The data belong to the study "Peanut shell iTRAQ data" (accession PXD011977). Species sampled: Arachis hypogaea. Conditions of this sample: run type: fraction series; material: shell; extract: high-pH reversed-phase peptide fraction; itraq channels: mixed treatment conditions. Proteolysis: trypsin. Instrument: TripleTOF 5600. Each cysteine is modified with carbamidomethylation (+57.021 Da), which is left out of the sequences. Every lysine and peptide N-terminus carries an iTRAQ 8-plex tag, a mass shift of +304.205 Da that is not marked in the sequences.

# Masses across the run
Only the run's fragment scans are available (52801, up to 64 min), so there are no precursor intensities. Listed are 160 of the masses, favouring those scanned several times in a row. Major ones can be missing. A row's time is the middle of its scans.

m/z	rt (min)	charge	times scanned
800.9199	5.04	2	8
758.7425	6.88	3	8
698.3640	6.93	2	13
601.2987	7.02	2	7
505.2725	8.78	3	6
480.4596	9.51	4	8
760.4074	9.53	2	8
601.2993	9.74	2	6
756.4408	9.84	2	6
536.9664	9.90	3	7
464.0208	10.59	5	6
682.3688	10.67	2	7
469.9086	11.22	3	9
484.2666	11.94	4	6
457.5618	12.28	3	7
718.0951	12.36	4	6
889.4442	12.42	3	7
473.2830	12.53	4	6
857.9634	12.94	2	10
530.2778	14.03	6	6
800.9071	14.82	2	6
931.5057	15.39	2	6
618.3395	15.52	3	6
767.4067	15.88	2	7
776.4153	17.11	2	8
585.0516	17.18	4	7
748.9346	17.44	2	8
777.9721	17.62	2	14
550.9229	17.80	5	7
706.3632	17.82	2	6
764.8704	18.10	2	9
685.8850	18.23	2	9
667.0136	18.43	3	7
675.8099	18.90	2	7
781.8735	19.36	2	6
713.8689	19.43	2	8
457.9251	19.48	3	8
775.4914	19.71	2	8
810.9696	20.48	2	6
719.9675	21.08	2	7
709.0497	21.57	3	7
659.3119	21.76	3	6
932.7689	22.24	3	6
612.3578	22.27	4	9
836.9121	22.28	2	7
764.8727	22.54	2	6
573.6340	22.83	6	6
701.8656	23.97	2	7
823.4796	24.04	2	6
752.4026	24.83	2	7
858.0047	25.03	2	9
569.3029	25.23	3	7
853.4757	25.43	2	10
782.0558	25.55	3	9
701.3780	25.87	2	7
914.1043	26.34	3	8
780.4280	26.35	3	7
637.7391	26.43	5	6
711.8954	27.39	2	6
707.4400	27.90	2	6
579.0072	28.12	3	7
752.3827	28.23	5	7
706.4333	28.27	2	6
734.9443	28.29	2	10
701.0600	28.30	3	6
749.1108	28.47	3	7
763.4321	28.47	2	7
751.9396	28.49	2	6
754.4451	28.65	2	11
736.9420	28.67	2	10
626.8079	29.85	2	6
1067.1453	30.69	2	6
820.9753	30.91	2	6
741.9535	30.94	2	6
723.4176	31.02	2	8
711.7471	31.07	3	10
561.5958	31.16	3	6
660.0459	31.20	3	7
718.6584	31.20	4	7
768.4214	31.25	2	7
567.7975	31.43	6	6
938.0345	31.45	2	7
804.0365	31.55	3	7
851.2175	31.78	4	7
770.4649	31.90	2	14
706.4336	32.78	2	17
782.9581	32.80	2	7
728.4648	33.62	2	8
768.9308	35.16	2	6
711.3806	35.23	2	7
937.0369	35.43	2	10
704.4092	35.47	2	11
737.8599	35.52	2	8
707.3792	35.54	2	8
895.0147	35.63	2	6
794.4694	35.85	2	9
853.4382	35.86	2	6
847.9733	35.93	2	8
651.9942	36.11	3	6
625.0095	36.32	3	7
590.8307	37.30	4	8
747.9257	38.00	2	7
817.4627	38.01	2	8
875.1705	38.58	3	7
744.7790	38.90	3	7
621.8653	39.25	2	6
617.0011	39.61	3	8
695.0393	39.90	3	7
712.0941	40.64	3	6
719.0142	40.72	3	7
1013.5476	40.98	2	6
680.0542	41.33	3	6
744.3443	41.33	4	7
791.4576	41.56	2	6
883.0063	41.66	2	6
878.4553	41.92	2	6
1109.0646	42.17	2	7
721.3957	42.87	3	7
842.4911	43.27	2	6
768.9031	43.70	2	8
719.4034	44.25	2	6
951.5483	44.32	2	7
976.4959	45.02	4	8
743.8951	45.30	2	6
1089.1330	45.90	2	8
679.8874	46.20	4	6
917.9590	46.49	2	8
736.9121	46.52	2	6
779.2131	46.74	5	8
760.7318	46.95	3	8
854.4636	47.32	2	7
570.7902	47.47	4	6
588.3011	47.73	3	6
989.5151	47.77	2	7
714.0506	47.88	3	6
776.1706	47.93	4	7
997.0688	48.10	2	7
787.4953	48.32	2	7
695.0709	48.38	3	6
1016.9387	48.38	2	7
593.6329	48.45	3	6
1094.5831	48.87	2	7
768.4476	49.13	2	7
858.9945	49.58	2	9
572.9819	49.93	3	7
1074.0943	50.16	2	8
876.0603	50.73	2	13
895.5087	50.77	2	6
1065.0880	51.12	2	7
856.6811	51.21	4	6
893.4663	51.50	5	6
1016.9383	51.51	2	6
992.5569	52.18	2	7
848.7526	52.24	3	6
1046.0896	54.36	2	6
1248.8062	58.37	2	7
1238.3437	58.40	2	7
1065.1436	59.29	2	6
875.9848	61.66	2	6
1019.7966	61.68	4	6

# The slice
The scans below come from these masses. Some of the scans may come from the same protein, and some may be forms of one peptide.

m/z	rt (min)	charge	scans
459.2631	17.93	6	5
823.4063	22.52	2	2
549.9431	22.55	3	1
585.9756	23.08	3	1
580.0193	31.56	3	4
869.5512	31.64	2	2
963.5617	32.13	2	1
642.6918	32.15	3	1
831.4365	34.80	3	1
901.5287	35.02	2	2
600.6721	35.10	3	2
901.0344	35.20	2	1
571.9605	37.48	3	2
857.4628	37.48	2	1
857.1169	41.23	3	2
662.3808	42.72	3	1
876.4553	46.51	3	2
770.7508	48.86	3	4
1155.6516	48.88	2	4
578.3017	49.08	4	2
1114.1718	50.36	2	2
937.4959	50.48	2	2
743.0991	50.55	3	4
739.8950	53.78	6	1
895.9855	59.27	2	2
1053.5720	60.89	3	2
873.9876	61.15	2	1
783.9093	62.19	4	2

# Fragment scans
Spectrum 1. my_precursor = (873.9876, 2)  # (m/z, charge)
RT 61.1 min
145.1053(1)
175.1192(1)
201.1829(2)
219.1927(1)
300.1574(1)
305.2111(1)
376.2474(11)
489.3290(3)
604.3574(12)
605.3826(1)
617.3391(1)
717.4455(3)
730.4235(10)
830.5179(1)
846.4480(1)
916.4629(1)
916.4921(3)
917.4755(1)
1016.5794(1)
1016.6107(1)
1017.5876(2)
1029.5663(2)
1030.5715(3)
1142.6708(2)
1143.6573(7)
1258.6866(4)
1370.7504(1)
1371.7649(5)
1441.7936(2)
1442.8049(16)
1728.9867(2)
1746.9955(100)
Proposed peptide: ALDILADILQNSR with an M+1 precursor
ID confidence: likely, 75%
Competing matches: something unlisted (long shot, 25%)
Source protein: mitochondrial processing peptidase (Ahy_A07g036377, A0A445CG04), if the peptide is right
Interpreted peaks: 175.1192 (y1) | 617.3391 (y5) | 730.4235 (y6) | 916.4921 (y8) | 1029.5663 (y9) | 1142.6708 (y10) | 1370.7504 (y12) | 376.2474 (b1) | 489.3290 (b2) | 604.3574 (b3) | 717.4455 (b4) | 830.5179 (b5) | 1016.5794 (b7) | 300.1574 (LAD internal) | 305.2111 (cleaved tag) | 1017.5876 (b7 13C) | 1030.5715 (y9 13C) | 1371.7649 (y12 13C)

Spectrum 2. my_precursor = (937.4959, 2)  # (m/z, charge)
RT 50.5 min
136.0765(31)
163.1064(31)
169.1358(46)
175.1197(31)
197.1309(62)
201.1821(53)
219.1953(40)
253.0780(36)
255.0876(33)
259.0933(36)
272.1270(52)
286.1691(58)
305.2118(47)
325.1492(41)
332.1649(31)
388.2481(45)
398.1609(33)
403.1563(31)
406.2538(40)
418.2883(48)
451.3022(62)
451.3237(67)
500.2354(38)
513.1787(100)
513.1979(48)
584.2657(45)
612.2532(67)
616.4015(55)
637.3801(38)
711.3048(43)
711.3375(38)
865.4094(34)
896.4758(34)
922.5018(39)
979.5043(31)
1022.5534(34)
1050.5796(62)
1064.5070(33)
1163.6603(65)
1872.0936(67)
Proposed peptide: none found

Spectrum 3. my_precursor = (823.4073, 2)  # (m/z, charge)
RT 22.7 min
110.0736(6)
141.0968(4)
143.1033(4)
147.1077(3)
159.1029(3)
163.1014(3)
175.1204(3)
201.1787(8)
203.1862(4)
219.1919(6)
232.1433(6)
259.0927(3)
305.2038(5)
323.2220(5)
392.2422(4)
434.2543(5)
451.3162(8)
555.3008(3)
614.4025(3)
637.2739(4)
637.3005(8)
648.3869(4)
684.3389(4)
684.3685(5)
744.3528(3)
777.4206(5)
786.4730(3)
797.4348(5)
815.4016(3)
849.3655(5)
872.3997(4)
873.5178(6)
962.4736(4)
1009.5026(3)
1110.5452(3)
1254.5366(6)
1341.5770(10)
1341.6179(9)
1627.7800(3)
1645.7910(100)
Proposed peptide: SYELPDEFEGR
ID confidence: near certain, 99%
Source protein: Uncharacterized protein (Ahy_A05g022364, A0A445D0E9)
Interpreted peaks: 175.1204 (y1) | 232.1433 (y2) | 637.3005 (y5) | 849.3655 (y7) | 962.4736 (y8) | 392.2422 (b1) | 555.3008 (b2) | 684.3389 (b3) | 797.4348 (b4) | 1009.5026 (b6) | 1645.7910 (p)

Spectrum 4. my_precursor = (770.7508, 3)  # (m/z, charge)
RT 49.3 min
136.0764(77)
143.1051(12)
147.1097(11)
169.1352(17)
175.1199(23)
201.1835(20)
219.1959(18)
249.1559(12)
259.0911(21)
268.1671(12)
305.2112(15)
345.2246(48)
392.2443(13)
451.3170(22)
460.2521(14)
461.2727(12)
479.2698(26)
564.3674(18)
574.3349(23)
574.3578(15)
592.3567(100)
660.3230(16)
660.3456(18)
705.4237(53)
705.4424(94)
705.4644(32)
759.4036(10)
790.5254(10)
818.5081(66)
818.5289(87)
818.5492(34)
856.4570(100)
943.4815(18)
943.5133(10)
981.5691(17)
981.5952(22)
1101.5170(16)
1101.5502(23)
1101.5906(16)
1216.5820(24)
Proposed peptide: SSLLLYIDGTSPVAEDIGR
ID confidence: near certain, 99%
Source protein: a variant or close relative of mitochondrial processing peptidase (Ahy_A07g036377, A0A445CG04)
Interpreted peaks: 175.1199 (y1) | 345.2246 (y3) | 460.2521 (y4) | 660.3230 (y6) | 759.4036 (y7) | 856.4570 (y8) | 943.4815 (y9) | 1101.5502 (y11) | 1216.5820 (y12) | 392.2443 (b1) | 479.2698 (b2) | 592.3567 (b3) | 705.4424 (b4) | 818.5289 (b5) | 981.5952 (b6) | 461.2727 (b2-H2O) | 574.3578 (b3-H2O) | 564.3674 (a3) | 268.1671 (PVA internal) | 136.0764 (Imm-Y) | 305.2112 (cleaved tag)

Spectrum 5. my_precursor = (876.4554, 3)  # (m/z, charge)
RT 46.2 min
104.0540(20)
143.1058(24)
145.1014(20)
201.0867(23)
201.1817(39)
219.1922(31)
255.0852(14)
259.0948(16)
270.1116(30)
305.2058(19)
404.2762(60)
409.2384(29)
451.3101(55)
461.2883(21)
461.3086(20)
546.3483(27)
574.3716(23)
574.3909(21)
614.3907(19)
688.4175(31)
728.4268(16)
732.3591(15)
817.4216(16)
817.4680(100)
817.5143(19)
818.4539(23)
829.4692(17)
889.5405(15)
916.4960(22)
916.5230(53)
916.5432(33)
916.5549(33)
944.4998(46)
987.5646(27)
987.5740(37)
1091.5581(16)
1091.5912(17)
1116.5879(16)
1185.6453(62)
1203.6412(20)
Proposed peptide: VGINEVAESMMAFN(deam)TNYK
ID confidence: near certain, 98%
Source protein: mitochondrial processing peptidase (Ahy_A07g036377, A0A445CG04)
Interpreted peaks: 451.3101 (y1) | 614.3907 (y2) | 728.4268 (y3) | 829.4692 (y4) | 944.4998 (y5) | 1091.5581 (y6) | 404.2762 (b1) | 461.3086 (b2) | 574.3909 (b3) | 688.4175 (b4) | 817.4680 (b5) | 916.5432 (b6) | 987.5740 (b7) | 1203.6412 (b9) | 1185.6453 (b9-H2O) | 201.0867 (AE internal) | 104.0540 (Imm-M)

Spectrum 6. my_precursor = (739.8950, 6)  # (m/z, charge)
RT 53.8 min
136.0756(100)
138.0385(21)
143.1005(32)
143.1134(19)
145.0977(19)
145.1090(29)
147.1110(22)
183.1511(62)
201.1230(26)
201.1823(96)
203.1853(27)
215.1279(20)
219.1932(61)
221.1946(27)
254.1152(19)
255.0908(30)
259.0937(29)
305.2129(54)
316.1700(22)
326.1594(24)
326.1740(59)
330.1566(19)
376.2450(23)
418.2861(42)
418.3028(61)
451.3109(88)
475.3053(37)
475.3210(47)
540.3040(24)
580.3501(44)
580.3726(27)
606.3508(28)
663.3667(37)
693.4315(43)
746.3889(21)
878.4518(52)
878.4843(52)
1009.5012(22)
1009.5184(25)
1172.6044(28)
Proposed peptide: LGMGTNMYPSSALLGQDKDESIAALPIDELIEK with an M+2 precursor
ID confidence: likely, 75%
Competing matches: LGMGTNMYPSSALLGQ(deam)DKDESIAALPIDELIEK with an M+1 precursor (long shot, 10%); something unlisted (long shot, 15%)
Either deamidation, or the instrument picked a heavier isotope.
Source protein: Plasma membrane ATPase (Ahy_B01g057026, A0A445B027)
Interpreted peaks for the leading candidate: 451.3109 (y1) | 580.3501 (y2) | 693.4315 (y3) | 418.3028 (b1) | 475.3210 (b2) | 606.3508 (b3) | 878.4843 (b6) | 1009.5184 (b7) | 136.0756 (Imm-Y) | 305.2129 (cleaved tag)

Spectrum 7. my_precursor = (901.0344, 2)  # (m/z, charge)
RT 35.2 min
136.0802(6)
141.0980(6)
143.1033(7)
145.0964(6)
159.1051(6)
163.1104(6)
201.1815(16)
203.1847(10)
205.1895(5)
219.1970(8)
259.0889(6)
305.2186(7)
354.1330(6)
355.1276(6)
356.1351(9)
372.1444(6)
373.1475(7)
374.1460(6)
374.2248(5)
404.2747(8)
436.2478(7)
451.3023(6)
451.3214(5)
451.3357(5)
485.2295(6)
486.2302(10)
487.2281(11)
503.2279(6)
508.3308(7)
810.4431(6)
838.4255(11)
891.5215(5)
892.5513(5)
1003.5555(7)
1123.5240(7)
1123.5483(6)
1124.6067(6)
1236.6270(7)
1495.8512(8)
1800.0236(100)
Proposed peptide: SNAGGFLGDLIK with an M+1 precursor
ID confidence: toss-up, 45%
Competing matches: VHVPEEEIIK (long shot, 5%); something unlisted (toss-up, 50%)
Another sequence also explains some of the peaks.
Source protein: Glutathione peroxidase (Ahy_B06g085726, A0A444YVE7), if the peptide is right
Interpreted peaks for the leading candidate: 451.3214 (y1) | 838.4255 (b6) | 1123.5483 (b9) | 810.4431 (a6) | 891.5215 (p-H2O^2)

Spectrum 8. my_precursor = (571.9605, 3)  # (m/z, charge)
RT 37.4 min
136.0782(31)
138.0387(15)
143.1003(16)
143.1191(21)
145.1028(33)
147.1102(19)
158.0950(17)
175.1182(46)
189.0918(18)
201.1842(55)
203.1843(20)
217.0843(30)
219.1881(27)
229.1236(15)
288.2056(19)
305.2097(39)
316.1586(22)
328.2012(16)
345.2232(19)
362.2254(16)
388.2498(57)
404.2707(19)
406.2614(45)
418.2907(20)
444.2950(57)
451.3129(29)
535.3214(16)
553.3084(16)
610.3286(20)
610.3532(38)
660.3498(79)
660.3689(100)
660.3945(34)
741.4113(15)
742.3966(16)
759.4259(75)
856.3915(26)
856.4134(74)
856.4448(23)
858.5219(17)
Proposed peptide: TFGMDVVSEVGLR
ID confidence: near certain, 99%
Source protein: Pyruvate kinase (Ahy_B05g078538, A0A444Z7B2)
Interpreted peaks: 175.1182 (y1) | 288.2056 (y2) | 345.2232 (y3) | 444.2950 (y4) | 660.3689 (y6) | 759.4259 (y7) | 406.2614 (b1) | 610.3532 (b3) | 856.4134 (b5) | 158.0950 (y1-NH3) | 328.2012 (y3-NH3) | 741.4113 (y7-H2O) | 742.3966 (y7-NH3) | 535.3214 (b2-H2O) | 217.0843 (SE internal)

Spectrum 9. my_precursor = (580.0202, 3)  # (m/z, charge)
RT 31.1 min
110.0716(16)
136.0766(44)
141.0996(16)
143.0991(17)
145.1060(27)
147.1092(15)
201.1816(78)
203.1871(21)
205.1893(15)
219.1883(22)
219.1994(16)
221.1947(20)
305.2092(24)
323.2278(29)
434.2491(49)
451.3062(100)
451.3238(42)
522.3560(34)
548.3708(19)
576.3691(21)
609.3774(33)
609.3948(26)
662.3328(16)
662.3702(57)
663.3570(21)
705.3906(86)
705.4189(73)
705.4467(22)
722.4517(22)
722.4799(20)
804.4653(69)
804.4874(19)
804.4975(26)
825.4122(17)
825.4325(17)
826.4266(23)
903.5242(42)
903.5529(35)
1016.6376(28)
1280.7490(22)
Proposed peptide: GTLEVVLISAK
ID confidence: near certain, 99%
Source protein: C2 domain-containing protein (Ahy_B02g058041, A0A445ADP2)
Interpreted peaks: 451.3238 (y1) | 522.3560 (y2) | 609.3948 (y3) | 722.4799 (y4) | 576.3691 (b3) | 705.4189 (b4) | 804.4874 (b5) | 903.5529 (b6) | 1016.6376 (b7) | 705.4467 (y4-NH3) | 548.3708 (a3)

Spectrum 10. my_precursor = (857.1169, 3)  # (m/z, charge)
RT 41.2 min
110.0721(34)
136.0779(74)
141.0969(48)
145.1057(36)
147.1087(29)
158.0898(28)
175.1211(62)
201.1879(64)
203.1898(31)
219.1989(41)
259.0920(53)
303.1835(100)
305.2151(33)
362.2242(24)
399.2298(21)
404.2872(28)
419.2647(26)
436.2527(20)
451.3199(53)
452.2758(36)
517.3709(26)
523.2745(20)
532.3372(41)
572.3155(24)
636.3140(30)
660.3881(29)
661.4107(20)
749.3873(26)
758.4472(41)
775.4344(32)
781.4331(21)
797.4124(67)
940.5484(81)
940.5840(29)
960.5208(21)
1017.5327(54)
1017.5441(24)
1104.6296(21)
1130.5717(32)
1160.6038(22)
Proposed peptide: NLQNGQGLFTSDQILFADQR
ID confidence: very likely, 90%
Source protein: Peroxidase (Ahy_A01g003432, A0A445ETI3)
Interpreted peaks: 175.1211 (y1) | 303.1835 (y2) | 636.3140 (y5) | 749.3873 (y6) | 532.3372 (b2) | 660.3881 (b3) | 158.0898 (y1-NH3) | 797.4124 (y14-NH3^2) | 305.2151 (cleaved tag)

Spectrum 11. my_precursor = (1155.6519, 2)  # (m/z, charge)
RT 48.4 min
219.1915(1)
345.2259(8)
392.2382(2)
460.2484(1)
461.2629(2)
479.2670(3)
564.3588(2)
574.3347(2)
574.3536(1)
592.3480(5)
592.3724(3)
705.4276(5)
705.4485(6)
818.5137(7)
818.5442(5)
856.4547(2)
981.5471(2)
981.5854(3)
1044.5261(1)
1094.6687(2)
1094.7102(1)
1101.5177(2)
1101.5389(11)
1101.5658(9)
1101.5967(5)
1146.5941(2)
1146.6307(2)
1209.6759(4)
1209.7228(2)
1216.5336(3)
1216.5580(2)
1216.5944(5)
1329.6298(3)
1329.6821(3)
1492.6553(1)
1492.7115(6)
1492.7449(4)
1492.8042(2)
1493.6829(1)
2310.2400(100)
The same neutral mass as scan 4, at another charge. Shared peaks include scan 4's b4, b5, b6, y3, y4, y8, y11 and y12.
Proposed peptide: SSLLLYIDGTSPVAEDIGR
ID confidence: near certain, 99%
Source protein: a variant or close relative of mitochondrial processing peptidase (Ahy_A07g036377, A0A445CG04)
Interpreted peaks: 345.2259 (y3) | 460.2484 (y4) | 856.4547 (y8) | 1044.5261 (y10) | 1101.5658 (y11) | 1216.5944 (y12) | 1329.6821 (y13) | 1492.7115 (y14) | 392.2382 (b1) | 592.3724 (b3) | 705.4485 (b4) | 818.5137 (b5) | 981.5854 (b6) | 1094.6687 (b7) | 1209.7228 (b8) | 461.2629 (b2-H2O) | 574.3536 (b3-H2O) | 564.3588 (a3) | 1146.6307 (p-H2O^2)

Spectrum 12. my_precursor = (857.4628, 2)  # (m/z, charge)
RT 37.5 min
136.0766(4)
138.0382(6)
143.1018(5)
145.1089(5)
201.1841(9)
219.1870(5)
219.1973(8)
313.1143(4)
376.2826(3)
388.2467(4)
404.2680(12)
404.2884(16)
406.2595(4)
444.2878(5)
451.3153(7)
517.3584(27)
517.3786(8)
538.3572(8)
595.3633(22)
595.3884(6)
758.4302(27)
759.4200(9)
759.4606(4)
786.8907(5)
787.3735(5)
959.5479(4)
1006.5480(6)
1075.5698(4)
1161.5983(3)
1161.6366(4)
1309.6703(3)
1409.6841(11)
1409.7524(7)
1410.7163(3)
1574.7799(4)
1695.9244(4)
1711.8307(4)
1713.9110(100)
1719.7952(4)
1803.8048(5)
Proposed peptide: TFGMDVVSEVGLR
ID confidence: very likely, 90%
Source protein: Pyruvate kinase (Ahy_B05g078538, A0A444Z7B2)
Interpreted peaks: 444.2878 (y4) | 1161.5983 (y11) | 406.2595 (b1) | 1713.9110 (p)

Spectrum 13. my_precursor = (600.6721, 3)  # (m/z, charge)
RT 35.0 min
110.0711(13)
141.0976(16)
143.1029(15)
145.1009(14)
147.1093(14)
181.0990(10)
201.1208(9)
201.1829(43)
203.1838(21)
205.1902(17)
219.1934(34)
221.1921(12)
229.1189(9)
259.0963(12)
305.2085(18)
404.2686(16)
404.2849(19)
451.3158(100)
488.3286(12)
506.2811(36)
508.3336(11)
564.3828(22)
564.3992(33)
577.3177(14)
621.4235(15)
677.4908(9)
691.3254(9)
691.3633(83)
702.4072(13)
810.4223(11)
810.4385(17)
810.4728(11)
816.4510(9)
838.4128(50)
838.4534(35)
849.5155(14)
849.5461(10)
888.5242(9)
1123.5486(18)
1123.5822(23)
Proposed peptide: SNAGGFLGDLIK
ID confidence: near certain, 99%
Source protein: Glutathione peroxidase (Ahy_B06g085726, A0A444YVE7)
Interpreted peaks: 451.3158 (y1) | 564.3992 (y2) | 677.4908 (y3) | 849.5461 (y5) | 506.2811 (b2) | 577.3177 (b3) | 691.3633 (b5) | 1123.5822 (b9) | 305.2085 (cleaved tag)

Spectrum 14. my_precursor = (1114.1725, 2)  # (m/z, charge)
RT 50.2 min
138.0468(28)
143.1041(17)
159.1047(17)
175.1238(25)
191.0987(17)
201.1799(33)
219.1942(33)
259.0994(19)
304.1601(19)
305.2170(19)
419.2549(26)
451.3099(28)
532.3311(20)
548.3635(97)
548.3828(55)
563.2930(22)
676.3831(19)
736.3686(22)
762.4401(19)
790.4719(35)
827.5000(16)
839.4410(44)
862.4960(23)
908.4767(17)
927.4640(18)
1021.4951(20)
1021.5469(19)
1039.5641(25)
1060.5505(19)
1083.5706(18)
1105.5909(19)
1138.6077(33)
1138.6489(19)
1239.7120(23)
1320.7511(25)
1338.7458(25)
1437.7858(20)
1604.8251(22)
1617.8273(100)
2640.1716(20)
Proposed peptide: EELYSLVTVVEIPK
ID confidence: near certain, 99%
Source protein: 60S ribosomal protein L31 (Ahy_A05g023340, A0A444YZH0)
Interpreted peaks: 451.3099 (y1) | 548.3635 (y2) | 563.2930 (b2) | 676.3831 (b3) | 839.4410 (b4) | 1039.5641 (b6) | 1138.6489 (b7) | 1338.7458 (b9) | 1437.7858 (b10) | 908.4767 (b5-H2O) | 1021.5469 (b6-H2O) | 1320.7511 (b9-H2O)

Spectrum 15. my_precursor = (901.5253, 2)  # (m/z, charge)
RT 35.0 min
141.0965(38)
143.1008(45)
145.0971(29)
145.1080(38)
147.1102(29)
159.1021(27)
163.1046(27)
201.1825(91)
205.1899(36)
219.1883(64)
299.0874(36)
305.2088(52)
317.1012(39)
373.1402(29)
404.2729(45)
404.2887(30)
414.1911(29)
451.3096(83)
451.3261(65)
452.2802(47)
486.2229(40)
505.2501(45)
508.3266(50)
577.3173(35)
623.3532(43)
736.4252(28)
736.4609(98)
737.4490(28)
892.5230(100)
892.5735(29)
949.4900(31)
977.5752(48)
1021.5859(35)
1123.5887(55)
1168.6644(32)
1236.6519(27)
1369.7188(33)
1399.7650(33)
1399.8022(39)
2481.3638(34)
Proposed peptide: SNAGGFLGDLIK with an M+2 precursor
ID confidence: toss-up, 45%
Competing matches: something unlisted (toss-up, 55%)
Source protein: Glutathione peroxidase (Ahy_B06g085726, A0A444YVE7), if the peptide is right
Interpreted peaks: 451.3261 (y1) | 577.3173 (b3) | 1123.5887 (b9) | 1236.6519 (b10)

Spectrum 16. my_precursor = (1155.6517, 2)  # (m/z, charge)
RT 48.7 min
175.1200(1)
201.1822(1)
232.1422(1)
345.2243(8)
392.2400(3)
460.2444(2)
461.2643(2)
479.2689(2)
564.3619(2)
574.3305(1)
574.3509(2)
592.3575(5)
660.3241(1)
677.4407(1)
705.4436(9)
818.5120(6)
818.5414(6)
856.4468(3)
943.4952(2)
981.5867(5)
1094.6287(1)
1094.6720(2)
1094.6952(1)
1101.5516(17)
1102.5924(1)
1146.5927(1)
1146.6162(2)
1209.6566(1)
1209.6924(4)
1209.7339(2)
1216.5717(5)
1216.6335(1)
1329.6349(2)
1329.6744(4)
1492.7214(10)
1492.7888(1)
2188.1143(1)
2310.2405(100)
The same precursor as scan 11 and at about the same time. Recurring here: that scan's b7, y3, y4, y8, y11, y12, y13 and y14.
Proposed peptide: SSLLLYIDGTSPVAEDIGR
ID confidence: near certain, 99%
Source protein: a variant or close relative of mitochondrial processing peptidase (Ahy_A07g036377, A0A445CG04)
Interpreted peaks: 175.1200 (y1) | 232.1422 (y2) | 345.2243 (y3) | 460.2444 (y4) | 660.3241 (y6) | 856.4468 (y8) | 943.4952 (y9) | 1101.5516 (y11) | 1216.5717 (y12) | 1329.6744 (y13) | 1492.7214 (y14) | 392.2400 (b1) | 479.2689 (b2) | 592.3575 (b3) | 705.4436 (b4) | 818.5414 (b5) | 981.5867 (b6) | 1094.6720 (b7) | 1209.6924 (b8) | 461.2643 (b2-H2O) | 574.3509 (b3-H2O) | 564.3619 (a3) | 1146.6162 (p-H2O^2) | 2310.2405 (p)

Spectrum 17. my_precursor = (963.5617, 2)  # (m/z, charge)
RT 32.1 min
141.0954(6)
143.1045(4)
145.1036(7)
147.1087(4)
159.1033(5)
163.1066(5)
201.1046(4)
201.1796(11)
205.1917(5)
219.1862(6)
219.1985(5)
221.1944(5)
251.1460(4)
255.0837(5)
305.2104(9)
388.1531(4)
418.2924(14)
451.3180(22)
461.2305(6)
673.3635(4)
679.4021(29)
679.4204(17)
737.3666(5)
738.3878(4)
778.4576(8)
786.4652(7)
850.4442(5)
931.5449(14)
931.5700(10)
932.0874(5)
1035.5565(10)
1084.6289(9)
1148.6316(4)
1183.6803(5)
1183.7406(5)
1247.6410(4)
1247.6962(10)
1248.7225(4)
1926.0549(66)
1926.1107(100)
Proposed peptide: LM(ox)GDLGQIVPMK
ID confidence: near certain, 99%
Source protein: NAD-dependent epimerase/dehydratase domain-containing protein (Ahy_B02g058827, A0A445AFH3)
Interpreted peaks: 451.3180 (y1) | 679.4204 (y3) | 418.2924 (b1) | 737.3666 (b4) | 1035.5565 (b7) | 1148.6316 (b8) | 1247.6962 (b9) | 786.4652 (b5-CH4SO) | 1084.6289 (b8-CH4SO) | 1926.1107 (p) | 305.2104 (cleaved tag)

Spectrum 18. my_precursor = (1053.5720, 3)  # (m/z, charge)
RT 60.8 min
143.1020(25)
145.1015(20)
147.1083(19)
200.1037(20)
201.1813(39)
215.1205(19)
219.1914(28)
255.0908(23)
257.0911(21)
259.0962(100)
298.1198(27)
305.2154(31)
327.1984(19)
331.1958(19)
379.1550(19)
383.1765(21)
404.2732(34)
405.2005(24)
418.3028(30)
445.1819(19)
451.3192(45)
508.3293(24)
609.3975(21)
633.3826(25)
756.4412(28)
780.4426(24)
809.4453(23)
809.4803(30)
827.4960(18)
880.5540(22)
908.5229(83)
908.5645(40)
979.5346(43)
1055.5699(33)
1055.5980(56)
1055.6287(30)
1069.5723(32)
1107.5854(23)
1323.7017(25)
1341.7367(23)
Proposed peptide: VLYEVFPMSFLMEQAGGQAFTGK
ID confidence: very likely, 90%
Source protein: Fructose-1,6-bisphosphatase, cytosolic (Ahy_A05g021850, A0A444YX51)
Interpreted peaks: 451.3192 (y1) | 609.3975 (y3) | 756.4412 (y4) | 827.4960 (y5) | 404.2732 (b1) | 809.4803 (b4) | 908.5229 (b5) | 1055.5980 (b6)

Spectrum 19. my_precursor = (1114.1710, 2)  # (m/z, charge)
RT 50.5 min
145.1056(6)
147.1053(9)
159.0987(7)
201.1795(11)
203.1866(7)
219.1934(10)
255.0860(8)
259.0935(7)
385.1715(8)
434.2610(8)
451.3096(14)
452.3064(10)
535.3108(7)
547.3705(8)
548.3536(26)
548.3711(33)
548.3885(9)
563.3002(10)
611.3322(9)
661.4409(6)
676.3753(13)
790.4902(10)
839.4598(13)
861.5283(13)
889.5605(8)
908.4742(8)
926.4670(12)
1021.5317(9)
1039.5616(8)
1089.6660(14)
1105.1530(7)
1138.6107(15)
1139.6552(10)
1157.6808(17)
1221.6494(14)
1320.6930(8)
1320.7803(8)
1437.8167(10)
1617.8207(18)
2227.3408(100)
The same precursor as scan 14 and at about the same time. Shared peaks include scan 14's b2, b3, b4, b6, b10, y1 and y2.
Proposed peptide: EELYSLVTVVEIPK
ID confidence: near certain, 99%
Source protein: 60S ribosomal protein L31 (Ahy_A05g023340, A0A444YZH0)
Interpreted peaks: 451.3096 (y1) | 548.3711 (y2) | 661.4409 (y3) | 790.4902 (y4) | 889.5605 (y5) | 1089.6660 (y7) | 434.2610 (b1) | 563.3002 (b2) | 676.3753 (b3) | 839.4598 (b4) | 926.4670 (b5) | 1039.5616 (b6) | 1138.6107 (b7) | 1437.8167 (b10) | 908.4742 (b5-H2O) | 1021.5317 (b6-H2O) | 1221.6494 (b8-H2O) | 535.3108 (a2) | 1105.1530 (p-H2O^2)

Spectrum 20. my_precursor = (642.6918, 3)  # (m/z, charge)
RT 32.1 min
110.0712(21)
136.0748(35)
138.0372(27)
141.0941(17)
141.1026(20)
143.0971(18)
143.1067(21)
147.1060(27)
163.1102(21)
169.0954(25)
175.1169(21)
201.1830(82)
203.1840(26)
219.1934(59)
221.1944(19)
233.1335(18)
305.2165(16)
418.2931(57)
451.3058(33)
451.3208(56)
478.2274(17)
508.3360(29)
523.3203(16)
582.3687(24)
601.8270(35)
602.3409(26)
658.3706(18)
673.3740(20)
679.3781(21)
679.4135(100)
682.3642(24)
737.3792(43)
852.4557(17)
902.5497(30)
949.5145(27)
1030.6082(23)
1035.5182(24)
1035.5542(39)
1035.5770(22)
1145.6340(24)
Same neutral mass as scan 17, in a different charge state and at about the same time. The peaks in common include scan 17's b1, b4, b7, y1 and y3.
Proposed peptide: LM(ox)GDLGQIVPMK
ID confidence: near certain, 99%
Source protein: NAD-dependent epimerase/dehydratase domain-containing protein (Ahy_B02g058827, A0A445AFH3)
Interpreted peaks: 451.3208 (y1) | 582.3687 (y2) | 679.4135 (y3) | 418.2931 (b1) | 737.3792 (b4) | 1035.5542 (b7) | 305.2165 (cleaved tag)

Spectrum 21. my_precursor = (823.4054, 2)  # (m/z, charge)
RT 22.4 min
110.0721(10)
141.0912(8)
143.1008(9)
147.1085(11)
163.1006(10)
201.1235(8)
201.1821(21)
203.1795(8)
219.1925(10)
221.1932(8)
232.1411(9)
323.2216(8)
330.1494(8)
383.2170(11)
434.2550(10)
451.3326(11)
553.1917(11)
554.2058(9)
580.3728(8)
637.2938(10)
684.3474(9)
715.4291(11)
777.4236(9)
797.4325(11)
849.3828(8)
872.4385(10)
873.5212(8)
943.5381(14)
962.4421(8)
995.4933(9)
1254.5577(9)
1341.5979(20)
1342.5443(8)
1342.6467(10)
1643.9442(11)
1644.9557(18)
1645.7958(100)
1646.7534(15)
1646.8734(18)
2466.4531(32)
Same precursor as scan 3 and at about the same time. The peaks in common include that scan's b3, b4, y2, y5 and y7.
Proposed peptide: SYELPDEFEGR
ID confidence: very likely, 90%
Source protein: Uncharacterized protein (Ahy_A05g022364, A0A445D0E9)
Interpreted peaks: 232.1411 (y2) | 637.2938 (y5) | 849.3828 (y7) | 962.4421 (y8) | 1254.5577 (y10) | 684.3474 (b3) | 797.4325 (b4) | 1645.7958 (p)

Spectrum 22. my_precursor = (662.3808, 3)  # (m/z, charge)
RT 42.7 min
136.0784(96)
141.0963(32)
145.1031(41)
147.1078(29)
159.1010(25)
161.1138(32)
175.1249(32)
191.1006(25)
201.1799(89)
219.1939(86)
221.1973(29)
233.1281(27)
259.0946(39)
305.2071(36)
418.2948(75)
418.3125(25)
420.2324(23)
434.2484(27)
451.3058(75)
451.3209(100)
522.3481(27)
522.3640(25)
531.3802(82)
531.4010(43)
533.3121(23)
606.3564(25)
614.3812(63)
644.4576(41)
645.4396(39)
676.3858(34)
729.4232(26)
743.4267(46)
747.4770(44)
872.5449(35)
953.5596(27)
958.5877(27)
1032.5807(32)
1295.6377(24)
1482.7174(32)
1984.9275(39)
Proposed peptide: IILLDCPLEYK
ID confidence: near certain, 99%
Source protein: T-complex protein 1 subunit gamma (Ahy_B05g074222, A0A444YY87)
Interpreted peaks: 451.3209 (y1) | 614.3812 (y2) | 743.4267 (y3) | 953.5596 (y5) | 418.2948 (b1) | 531.3802 (b2) | 644.4576 (b3) | 136.0784 (Imm-Y)

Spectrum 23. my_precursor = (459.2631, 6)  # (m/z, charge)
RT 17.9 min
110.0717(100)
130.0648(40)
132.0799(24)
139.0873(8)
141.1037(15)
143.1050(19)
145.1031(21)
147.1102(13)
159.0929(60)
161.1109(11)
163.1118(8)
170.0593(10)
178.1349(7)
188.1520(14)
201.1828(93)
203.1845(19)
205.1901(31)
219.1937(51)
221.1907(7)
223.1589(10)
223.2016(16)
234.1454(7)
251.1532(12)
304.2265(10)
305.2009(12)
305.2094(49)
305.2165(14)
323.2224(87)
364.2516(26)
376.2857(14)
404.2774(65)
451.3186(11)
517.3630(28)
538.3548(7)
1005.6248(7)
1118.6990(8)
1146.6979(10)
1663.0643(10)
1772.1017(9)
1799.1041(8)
Proposed peptide: no peptide assigned

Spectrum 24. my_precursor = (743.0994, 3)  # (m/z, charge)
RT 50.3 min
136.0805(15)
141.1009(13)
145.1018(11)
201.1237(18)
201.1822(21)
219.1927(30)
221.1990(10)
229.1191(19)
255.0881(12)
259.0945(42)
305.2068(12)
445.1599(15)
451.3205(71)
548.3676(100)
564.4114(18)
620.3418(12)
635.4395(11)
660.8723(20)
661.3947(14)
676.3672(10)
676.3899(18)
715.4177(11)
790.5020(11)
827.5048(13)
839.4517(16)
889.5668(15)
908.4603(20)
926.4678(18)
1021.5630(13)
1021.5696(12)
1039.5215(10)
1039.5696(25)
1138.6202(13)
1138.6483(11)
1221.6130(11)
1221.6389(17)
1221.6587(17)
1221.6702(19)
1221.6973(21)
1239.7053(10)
Same neutral mass as scan 19, at another charge and at about the same time. Shared peaks include that scan's b4, b5, b6, b7, y1, y2, y4 and y5.
Proposed peptide: EELYSLVTVVEIPK
ID confidence: near certain, 99%
Source protein: 60S ribosomal protein L31 (Ahy_A05g023340, A0A444YZH0)
Interpreted peaks: 451.3205 (y1) | 548.3676 (y2) | 790.5020 (y4) | 889.5668 (y5) | 676.3899 (b3) | 839.4517 (b4) | 926.4678 (b5) | 1039.5696 (b6) | 1138.6202 (b7) | 1239.7053 (b8) | 908.4603 (b5-H2O) | 1021.5630 (b6-H2O) | 1221.6702 (b8-H2O) | 201.1237 (SL internal) | 229.1191 (VE internal)

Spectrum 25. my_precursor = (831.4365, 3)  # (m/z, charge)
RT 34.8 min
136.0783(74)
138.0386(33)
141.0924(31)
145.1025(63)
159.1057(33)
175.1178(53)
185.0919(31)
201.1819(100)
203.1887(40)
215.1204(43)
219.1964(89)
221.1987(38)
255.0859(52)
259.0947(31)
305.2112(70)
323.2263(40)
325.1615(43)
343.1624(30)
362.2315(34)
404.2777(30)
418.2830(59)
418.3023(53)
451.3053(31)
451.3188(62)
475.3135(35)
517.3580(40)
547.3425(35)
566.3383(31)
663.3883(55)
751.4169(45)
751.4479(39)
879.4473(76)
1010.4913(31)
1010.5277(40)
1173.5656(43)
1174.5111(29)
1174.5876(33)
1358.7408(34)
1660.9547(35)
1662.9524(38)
Proposed peptide: LGMGTN(deam)MYPSSALLGQDK
ID confidence: near certain, 98%
Source protein: Plasma membrane ATPase (Ahy_B01g057026, A0A445B027)
Interpreted peaks: 451.3188 (y1) | 566.3383 (y2) | 751.4169 (y4) | 418.3023 (b1) | 475.3135 (b2) | 663.3883 (b4) | 879.4473 (b6) | 1010.4913 (b7) | 1173.5656 (b8) | 343.1624 (PSSA internal) | 136.0783 (Imm-Y) | 305.2112 (cleaved tag)

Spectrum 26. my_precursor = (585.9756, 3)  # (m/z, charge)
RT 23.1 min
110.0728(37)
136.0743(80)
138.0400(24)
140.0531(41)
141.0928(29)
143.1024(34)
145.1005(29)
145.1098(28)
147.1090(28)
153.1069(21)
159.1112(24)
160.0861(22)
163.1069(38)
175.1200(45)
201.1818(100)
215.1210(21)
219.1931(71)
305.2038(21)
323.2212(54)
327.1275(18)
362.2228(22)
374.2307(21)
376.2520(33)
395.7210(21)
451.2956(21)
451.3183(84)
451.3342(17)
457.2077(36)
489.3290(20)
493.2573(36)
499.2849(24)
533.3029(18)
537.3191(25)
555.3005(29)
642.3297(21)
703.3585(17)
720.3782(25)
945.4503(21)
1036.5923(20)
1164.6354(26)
Proposed peptide: AREEVFQVFGNR
ID confidence: near certain, 99%
Source protein: Cytochrome P450 (Ahy_A04g018524, A0A445DDY2)
Interpreted peaks: 175.1200 (y1) | 493.2573 (y4) | 720.3782 (y6) | 376.2520 (b1) | 395.7210 (b4^2) | 1036.5923 (b6) | 1164.6354 (b7) | 703.3585 (y6-NH3)

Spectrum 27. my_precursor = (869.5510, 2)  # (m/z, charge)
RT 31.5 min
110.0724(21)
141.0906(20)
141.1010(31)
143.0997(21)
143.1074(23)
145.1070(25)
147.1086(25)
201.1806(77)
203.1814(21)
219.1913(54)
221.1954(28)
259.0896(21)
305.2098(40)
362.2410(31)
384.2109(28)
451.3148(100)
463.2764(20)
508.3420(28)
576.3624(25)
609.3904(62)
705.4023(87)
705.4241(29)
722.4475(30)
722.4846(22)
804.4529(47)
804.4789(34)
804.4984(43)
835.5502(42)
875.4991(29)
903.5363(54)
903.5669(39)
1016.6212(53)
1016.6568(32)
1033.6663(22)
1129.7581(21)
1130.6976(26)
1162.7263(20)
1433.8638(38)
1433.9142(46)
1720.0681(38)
The same neutral mass as scan 9, at another charge and at about the same time. Recurring here: that scan's b3, b4, b5, b6, b7, y1 and y3.
Proposed peptide: GTLEVVLISAK
ID confidence: near certain, 99%
Source protein: C2 domain-containing protein (Ahy_B02g058041, A0A445ADP2)
Interpreted peaks: 451.3148 (y1) | 609.3904 (y3) | 835.5502 (y5) | 1162.7263 (y8) | 463.2764 (b2) | 576.3624 (b3) | 705.4023 (b4) | 804.4789 (b5) | 903.5363 (b6) | 1016.6212 (b7) | 1016.6568 (y7-NH3) | 508.3420 (y7-H2O^2) | 305.2098 (cleaved tag)

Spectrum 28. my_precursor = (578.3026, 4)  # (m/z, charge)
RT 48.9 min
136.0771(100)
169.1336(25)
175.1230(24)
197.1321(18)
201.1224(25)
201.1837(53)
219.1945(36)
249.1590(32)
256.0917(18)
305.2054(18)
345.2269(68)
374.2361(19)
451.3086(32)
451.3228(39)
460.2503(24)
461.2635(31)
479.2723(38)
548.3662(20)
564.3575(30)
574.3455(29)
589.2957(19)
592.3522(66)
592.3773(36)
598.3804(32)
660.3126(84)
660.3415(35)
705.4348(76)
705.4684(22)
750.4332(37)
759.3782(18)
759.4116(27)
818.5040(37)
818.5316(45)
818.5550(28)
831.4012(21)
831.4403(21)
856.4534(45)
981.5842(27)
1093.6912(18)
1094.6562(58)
Same neutral mass as scan 4, at another charge and at about the same time. Recurring here: scan 4's b3, b4, b5, b6, y3, y4, y7 and y8.
Proposed peptide: SSLLLYIDGTSPVAEDIGR
ID confidence: near certain, 99%
Source protein: a variant or close relative of mitochondrial processing peptidase (Ahy_A07g036377, A0A445CG04)
Interpreted peaks: 345.2269 (y3) | 460.2503 (y4) | 589.2957 (y5) | 660.3415 (y6) | 759.4116 (y7) | 856.4534 (y8) | 479.2723 (b2) | 592.3522 (b3) | 705.4348 (b4) | 818.5316 (b5) | 981.5842 (b6) | 1094.6562 (b7) | 461.2635 (b2-H2O) | 574.3455 (b3-H2O) | 564.3575 (a3) | 201.1224 (SL internal) | 136.0771 (Imm-Y)

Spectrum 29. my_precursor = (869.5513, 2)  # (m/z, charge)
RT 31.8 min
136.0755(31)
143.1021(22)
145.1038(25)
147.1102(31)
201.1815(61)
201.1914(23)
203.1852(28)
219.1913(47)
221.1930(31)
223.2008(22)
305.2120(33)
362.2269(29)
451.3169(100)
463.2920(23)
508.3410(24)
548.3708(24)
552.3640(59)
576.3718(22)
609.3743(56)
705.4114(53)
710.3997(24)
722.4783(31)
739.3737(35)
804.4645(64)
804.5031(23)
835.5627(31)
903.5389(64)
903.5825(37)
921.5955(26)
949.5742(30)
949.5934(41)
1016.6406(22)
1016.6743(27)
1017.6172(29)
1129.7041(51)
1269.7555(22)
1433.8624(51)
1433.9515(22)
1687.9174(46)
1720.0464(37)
The same precursor as scan 27 and at about the same time. The peaks in common include scan 27's b3, b4, b5, b6, b7, y1 and y5.
Proposed peptide: GTLEVVLISAK
ID confidence: near certain, 99%
Source protein: C2 domain-containing protein (Ahy_B02g058041, A0A445ADP2)
Interpreted peaks: 451.3169 (y1) | 722.4783 (y4) | 835.5627 (y5) | 362.2269 (b1) | 576.3718 (b3) | 705.4114 (b4) | 804.4645 (b5) | 903.5389 (b6) | 1016.6406 (b7) | 1129.7041 (b8) | 1016.6743 (y7-NH3) | 508.3410 (y7-H2O^2) | 1269.7555 (b10-H2O) | 548.3708 (a3) | 305.2120 (cleaved tag)

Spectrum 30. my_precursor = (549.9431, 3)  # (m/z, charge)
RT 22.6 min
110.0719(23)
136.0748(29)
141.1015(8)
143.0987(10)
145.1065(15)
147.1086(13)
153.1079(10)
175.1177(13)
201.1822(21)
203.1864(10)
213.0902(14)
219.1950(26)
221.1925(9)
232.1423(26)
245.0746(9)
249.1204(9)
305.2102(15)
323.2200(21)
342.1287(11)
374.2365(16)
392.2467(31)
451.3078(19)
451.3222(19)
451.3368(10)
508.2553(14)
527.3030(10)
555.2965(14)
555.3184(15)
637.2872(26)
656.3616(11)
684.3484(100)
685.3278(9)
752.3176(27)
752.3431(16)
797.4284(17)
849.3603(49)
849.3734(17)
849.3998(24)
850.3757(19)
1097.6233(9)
Proposed peptide: SYELPDEFEGR with an M+2 precursor
ID confidence: near certain, 99%
Source protein: Uncharacterized protein (Ahy_A05g022364, A0A445D0E9)
Interpreted peaks: 175.1177 (y1) | 232.1423 (y2) | 508.2553 (y4) | 637.2872 (y5) | 752.3176 (y6) | 849.3734 (y7) | 392.2467 (b1) | 555.3184 (b2) | 684.3484 (b3) | 797.4284 (b4) | 527.3030 (a2) | 656.3616 (a3) | 245.0746 (DE internal) | 342.1287 (PDE internal) | 136.0748 (Imm-Y) | 305.2102 (cleaved tag) | 850.3757 (y7 13C)

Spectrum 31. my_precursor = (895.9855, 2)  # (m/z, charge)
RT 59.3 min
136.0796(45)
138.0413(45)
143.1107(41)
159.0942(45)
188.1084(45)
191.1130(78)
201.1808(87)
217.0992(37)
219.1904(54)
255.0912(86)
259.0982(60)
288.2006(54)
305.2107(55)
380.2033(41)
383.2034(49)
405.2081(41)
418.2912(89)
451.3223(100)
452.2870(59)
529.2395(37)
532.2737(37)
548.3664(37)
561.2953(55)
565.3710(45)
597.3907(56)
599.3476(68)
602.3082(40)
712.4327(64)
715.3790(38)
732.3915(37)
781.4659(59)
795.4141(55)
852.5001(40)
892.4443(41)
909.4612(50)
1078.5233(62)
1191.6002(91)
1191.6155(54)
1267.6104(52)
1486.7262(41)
Proposed peptide: FFIWFNVDEIR with an M+1 precursor
ID confidence: near certain, 99%
Source protein: Uncharacterized protein (Ahy_B03g061733, A0A444ZRP5)
Interpreted peaks: 288.2006 (y2) | 532.2737 (y4) | 892.4443 (y7) | 1078.5233 (y8) | 1191.6155 (y9) | 452.2870 (b1) | 599.3476 (b2) | 712.4327 (b3) | 159.0942 (Imm-W) | 305.2107 (cleaved tag)

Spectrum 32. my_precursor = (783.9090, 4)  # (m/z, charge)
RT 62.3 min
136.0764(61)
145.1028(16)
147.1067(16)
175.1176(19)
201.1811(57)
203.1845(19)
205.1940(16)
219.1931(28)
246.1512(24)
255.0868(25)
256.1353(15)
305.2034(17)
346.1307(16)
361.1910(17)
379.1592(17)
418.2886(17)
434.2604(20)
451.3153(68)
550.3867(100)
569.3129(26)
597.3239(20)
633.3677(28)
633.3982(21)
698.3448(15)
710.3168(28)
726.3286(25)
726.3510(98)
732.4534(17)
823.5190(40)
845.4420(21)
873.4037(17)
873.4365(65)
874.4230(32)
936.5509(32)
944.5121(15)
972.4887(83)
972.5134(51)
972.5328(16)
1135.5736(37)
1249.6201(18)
Proposed peptide: EYEFVYNTLTDTEMAVVSSVVK
ID confidence: very likely, 90%
Source protein: ATP synthase delta chain (Ahy_B01g054294, A0A445ATN6)
Interpreted peaks: 451.3153 (y1) | 550.3867 (y2) | 823.5190 (y5) | 434.2604 (b1) | 597.3239 (b2) | 726.3510 (b3) | 873.4365 (b4) | 972.4887 (b5) | 1135.5736 (b6) | 1249.6201 (b7) | 569.3129 (a2) | 845.4420 (a4) | 944.5121 (a5) | 136.0764 (Imm-Y)

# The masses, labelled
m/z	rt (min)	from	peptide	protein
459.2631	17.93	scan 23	unknown	-
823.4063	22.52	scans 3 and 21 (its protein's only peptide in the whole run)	SYELPDEFEGR	Uncharacterized protein (A0A445D0E9) (rests on one peptide)
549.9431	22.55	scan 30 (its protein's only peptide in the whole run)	SYELPDEFEGR with an M+2 precursor	Uncharacterized protein (A0A445D0E9) (rests on one peptide)
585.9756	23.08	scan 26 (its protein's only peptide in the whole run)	AREEVFQVFGNR	Cytochrome P450 (A0A445DDY2) (rests on one peptide)
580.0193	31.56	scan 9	GTLEVVLISAK	C2 domain-containing protein (A0A445ADP2)
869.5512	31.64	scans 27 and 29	GTLEVVLISAK	C2 domain-containing protein (A0A445ADP2)
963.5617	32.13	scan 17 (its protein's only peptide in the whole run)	LM(ox)GDLGQIVPMK	NAD-dependent epimerase/dehydratase domain-containing protein (A0A445AFH3) (rests on one peptide)
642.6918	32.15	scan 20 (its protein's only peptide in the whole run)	LM(ox)GDLGQIVPMK	NAD-dependent epimerase/dehydratase domain-containing protein (A0A445AFH3) (rests on one peptide)
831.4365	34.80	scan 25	LGMGTN(deam)MYPSSALLGQDK	Plasma membrane ATPase (A0A445B027)
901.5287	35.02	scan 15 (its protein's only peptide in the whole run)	SNAGGFLGDLIK with an M+2 precursor (only a guess)	Glutathione peroxidase (A0A444YVE7), if the peptide is right (rests on one peptide)
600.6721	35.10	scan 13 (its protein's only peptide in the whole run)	SNAGGFLGDLIK	Glutathione peroxidase (A0A444YVE7) (rests on one peptide)
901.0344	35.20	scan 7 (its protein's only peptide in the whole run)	SNAGGFLGDLIK with an M+1 precursor (only a guess)	Glutathione peroxidase (A0A444YVE7), if the peptide is right (rests on one peptide)
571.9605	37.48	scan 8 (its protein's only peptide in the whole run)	TFGMDVVSEVGLR	Pyruvate kinase (A0A444Z7B2) (rests on one peptide)
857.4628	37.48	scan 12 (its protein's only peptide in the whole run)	TFGMDVVSEVGLR	Pyruvate kinase (A0A444Z7B2) (rests on one peptide)
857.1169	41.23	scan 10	NLQNGQGLFTSDQILFADQR	Peroxidase (A0A445ETI3)
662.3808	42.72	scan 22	IILLDCPLEYK	T-complex protein 1 subunit gamma (A0A444YY87)
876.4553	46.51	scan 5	VGINEVAESMMAFN(deam)TNYK	mitochondrial processing peptidase (A0A445CG04)
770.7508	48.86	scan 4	SSLLLYIDGTSPVAEDIGR	a variant or close relative of mitochondrial processing peptidase (A0A445CG04)
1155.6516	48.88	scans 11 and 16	SSLLLYIDGTSPVAEDIGR	a variant or close relative of mitochondrial processing peptidase (A0A445CG04)
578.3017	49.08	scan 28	SSLLLYIDGTSPVAEDIGR	a variant or close relative of mitochondrial processing peptidase (A0A445CG04)
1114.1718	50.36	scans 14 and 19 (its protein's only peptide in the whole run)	EELYSLVTVVEIPK	60S ribosomal protein L31 (A0A444YZH0) (rests on one peptide)
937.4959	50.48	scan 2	unknown	-
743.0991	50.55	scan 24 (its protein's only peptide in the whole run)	EELYSLVTVVEIPK	60S ribosomal protein L31 (A0A444YZH0) (rests on one peptide)
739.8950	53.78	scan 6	LGMGTNMYPSSALLGQDKDESIAALPIDELIEK with an M+2 precursor (uncertain)	Plasma membrane ATPase (A0A445B027)
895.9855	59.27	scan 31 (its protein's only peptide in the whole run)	FFIWFNVDEIR with an M+1 precursor	Uncharacterized protein (A0A444ZRP5) (rests on one peptide)
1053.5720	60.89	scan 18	VLYEVFPMSFLMEQAGGQAFTGK	Fructose-1,6-bisphosphatase, cytosolic (A0A444YX51)
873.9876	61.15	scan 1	ALDILADILQNSR with an M+1 precursor (uncertain)	mitochondrial processing peptidase (A0A445CG04), if the peptide is right
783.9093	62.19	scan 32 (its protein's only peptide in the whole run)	EYEFVYNTLTDTEMAVVSSVVK	ATP synthase delta chain (A0A445ATN6) (rests on one peptide)

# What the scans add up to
- Scans 4, 5, 11, 16 and 28: 2 peptides of mitochondrial processing peptidase (Ahy_A07g036377, A0A445CG04) or of its close relatives. Scan 1 may belong here too.
- Scans 6 and 25: 2 peptides of Plasma membrane ATPase (Ahy_B01g057026, A0A445B027). These scans cover residues 529-561 of its 956 residues.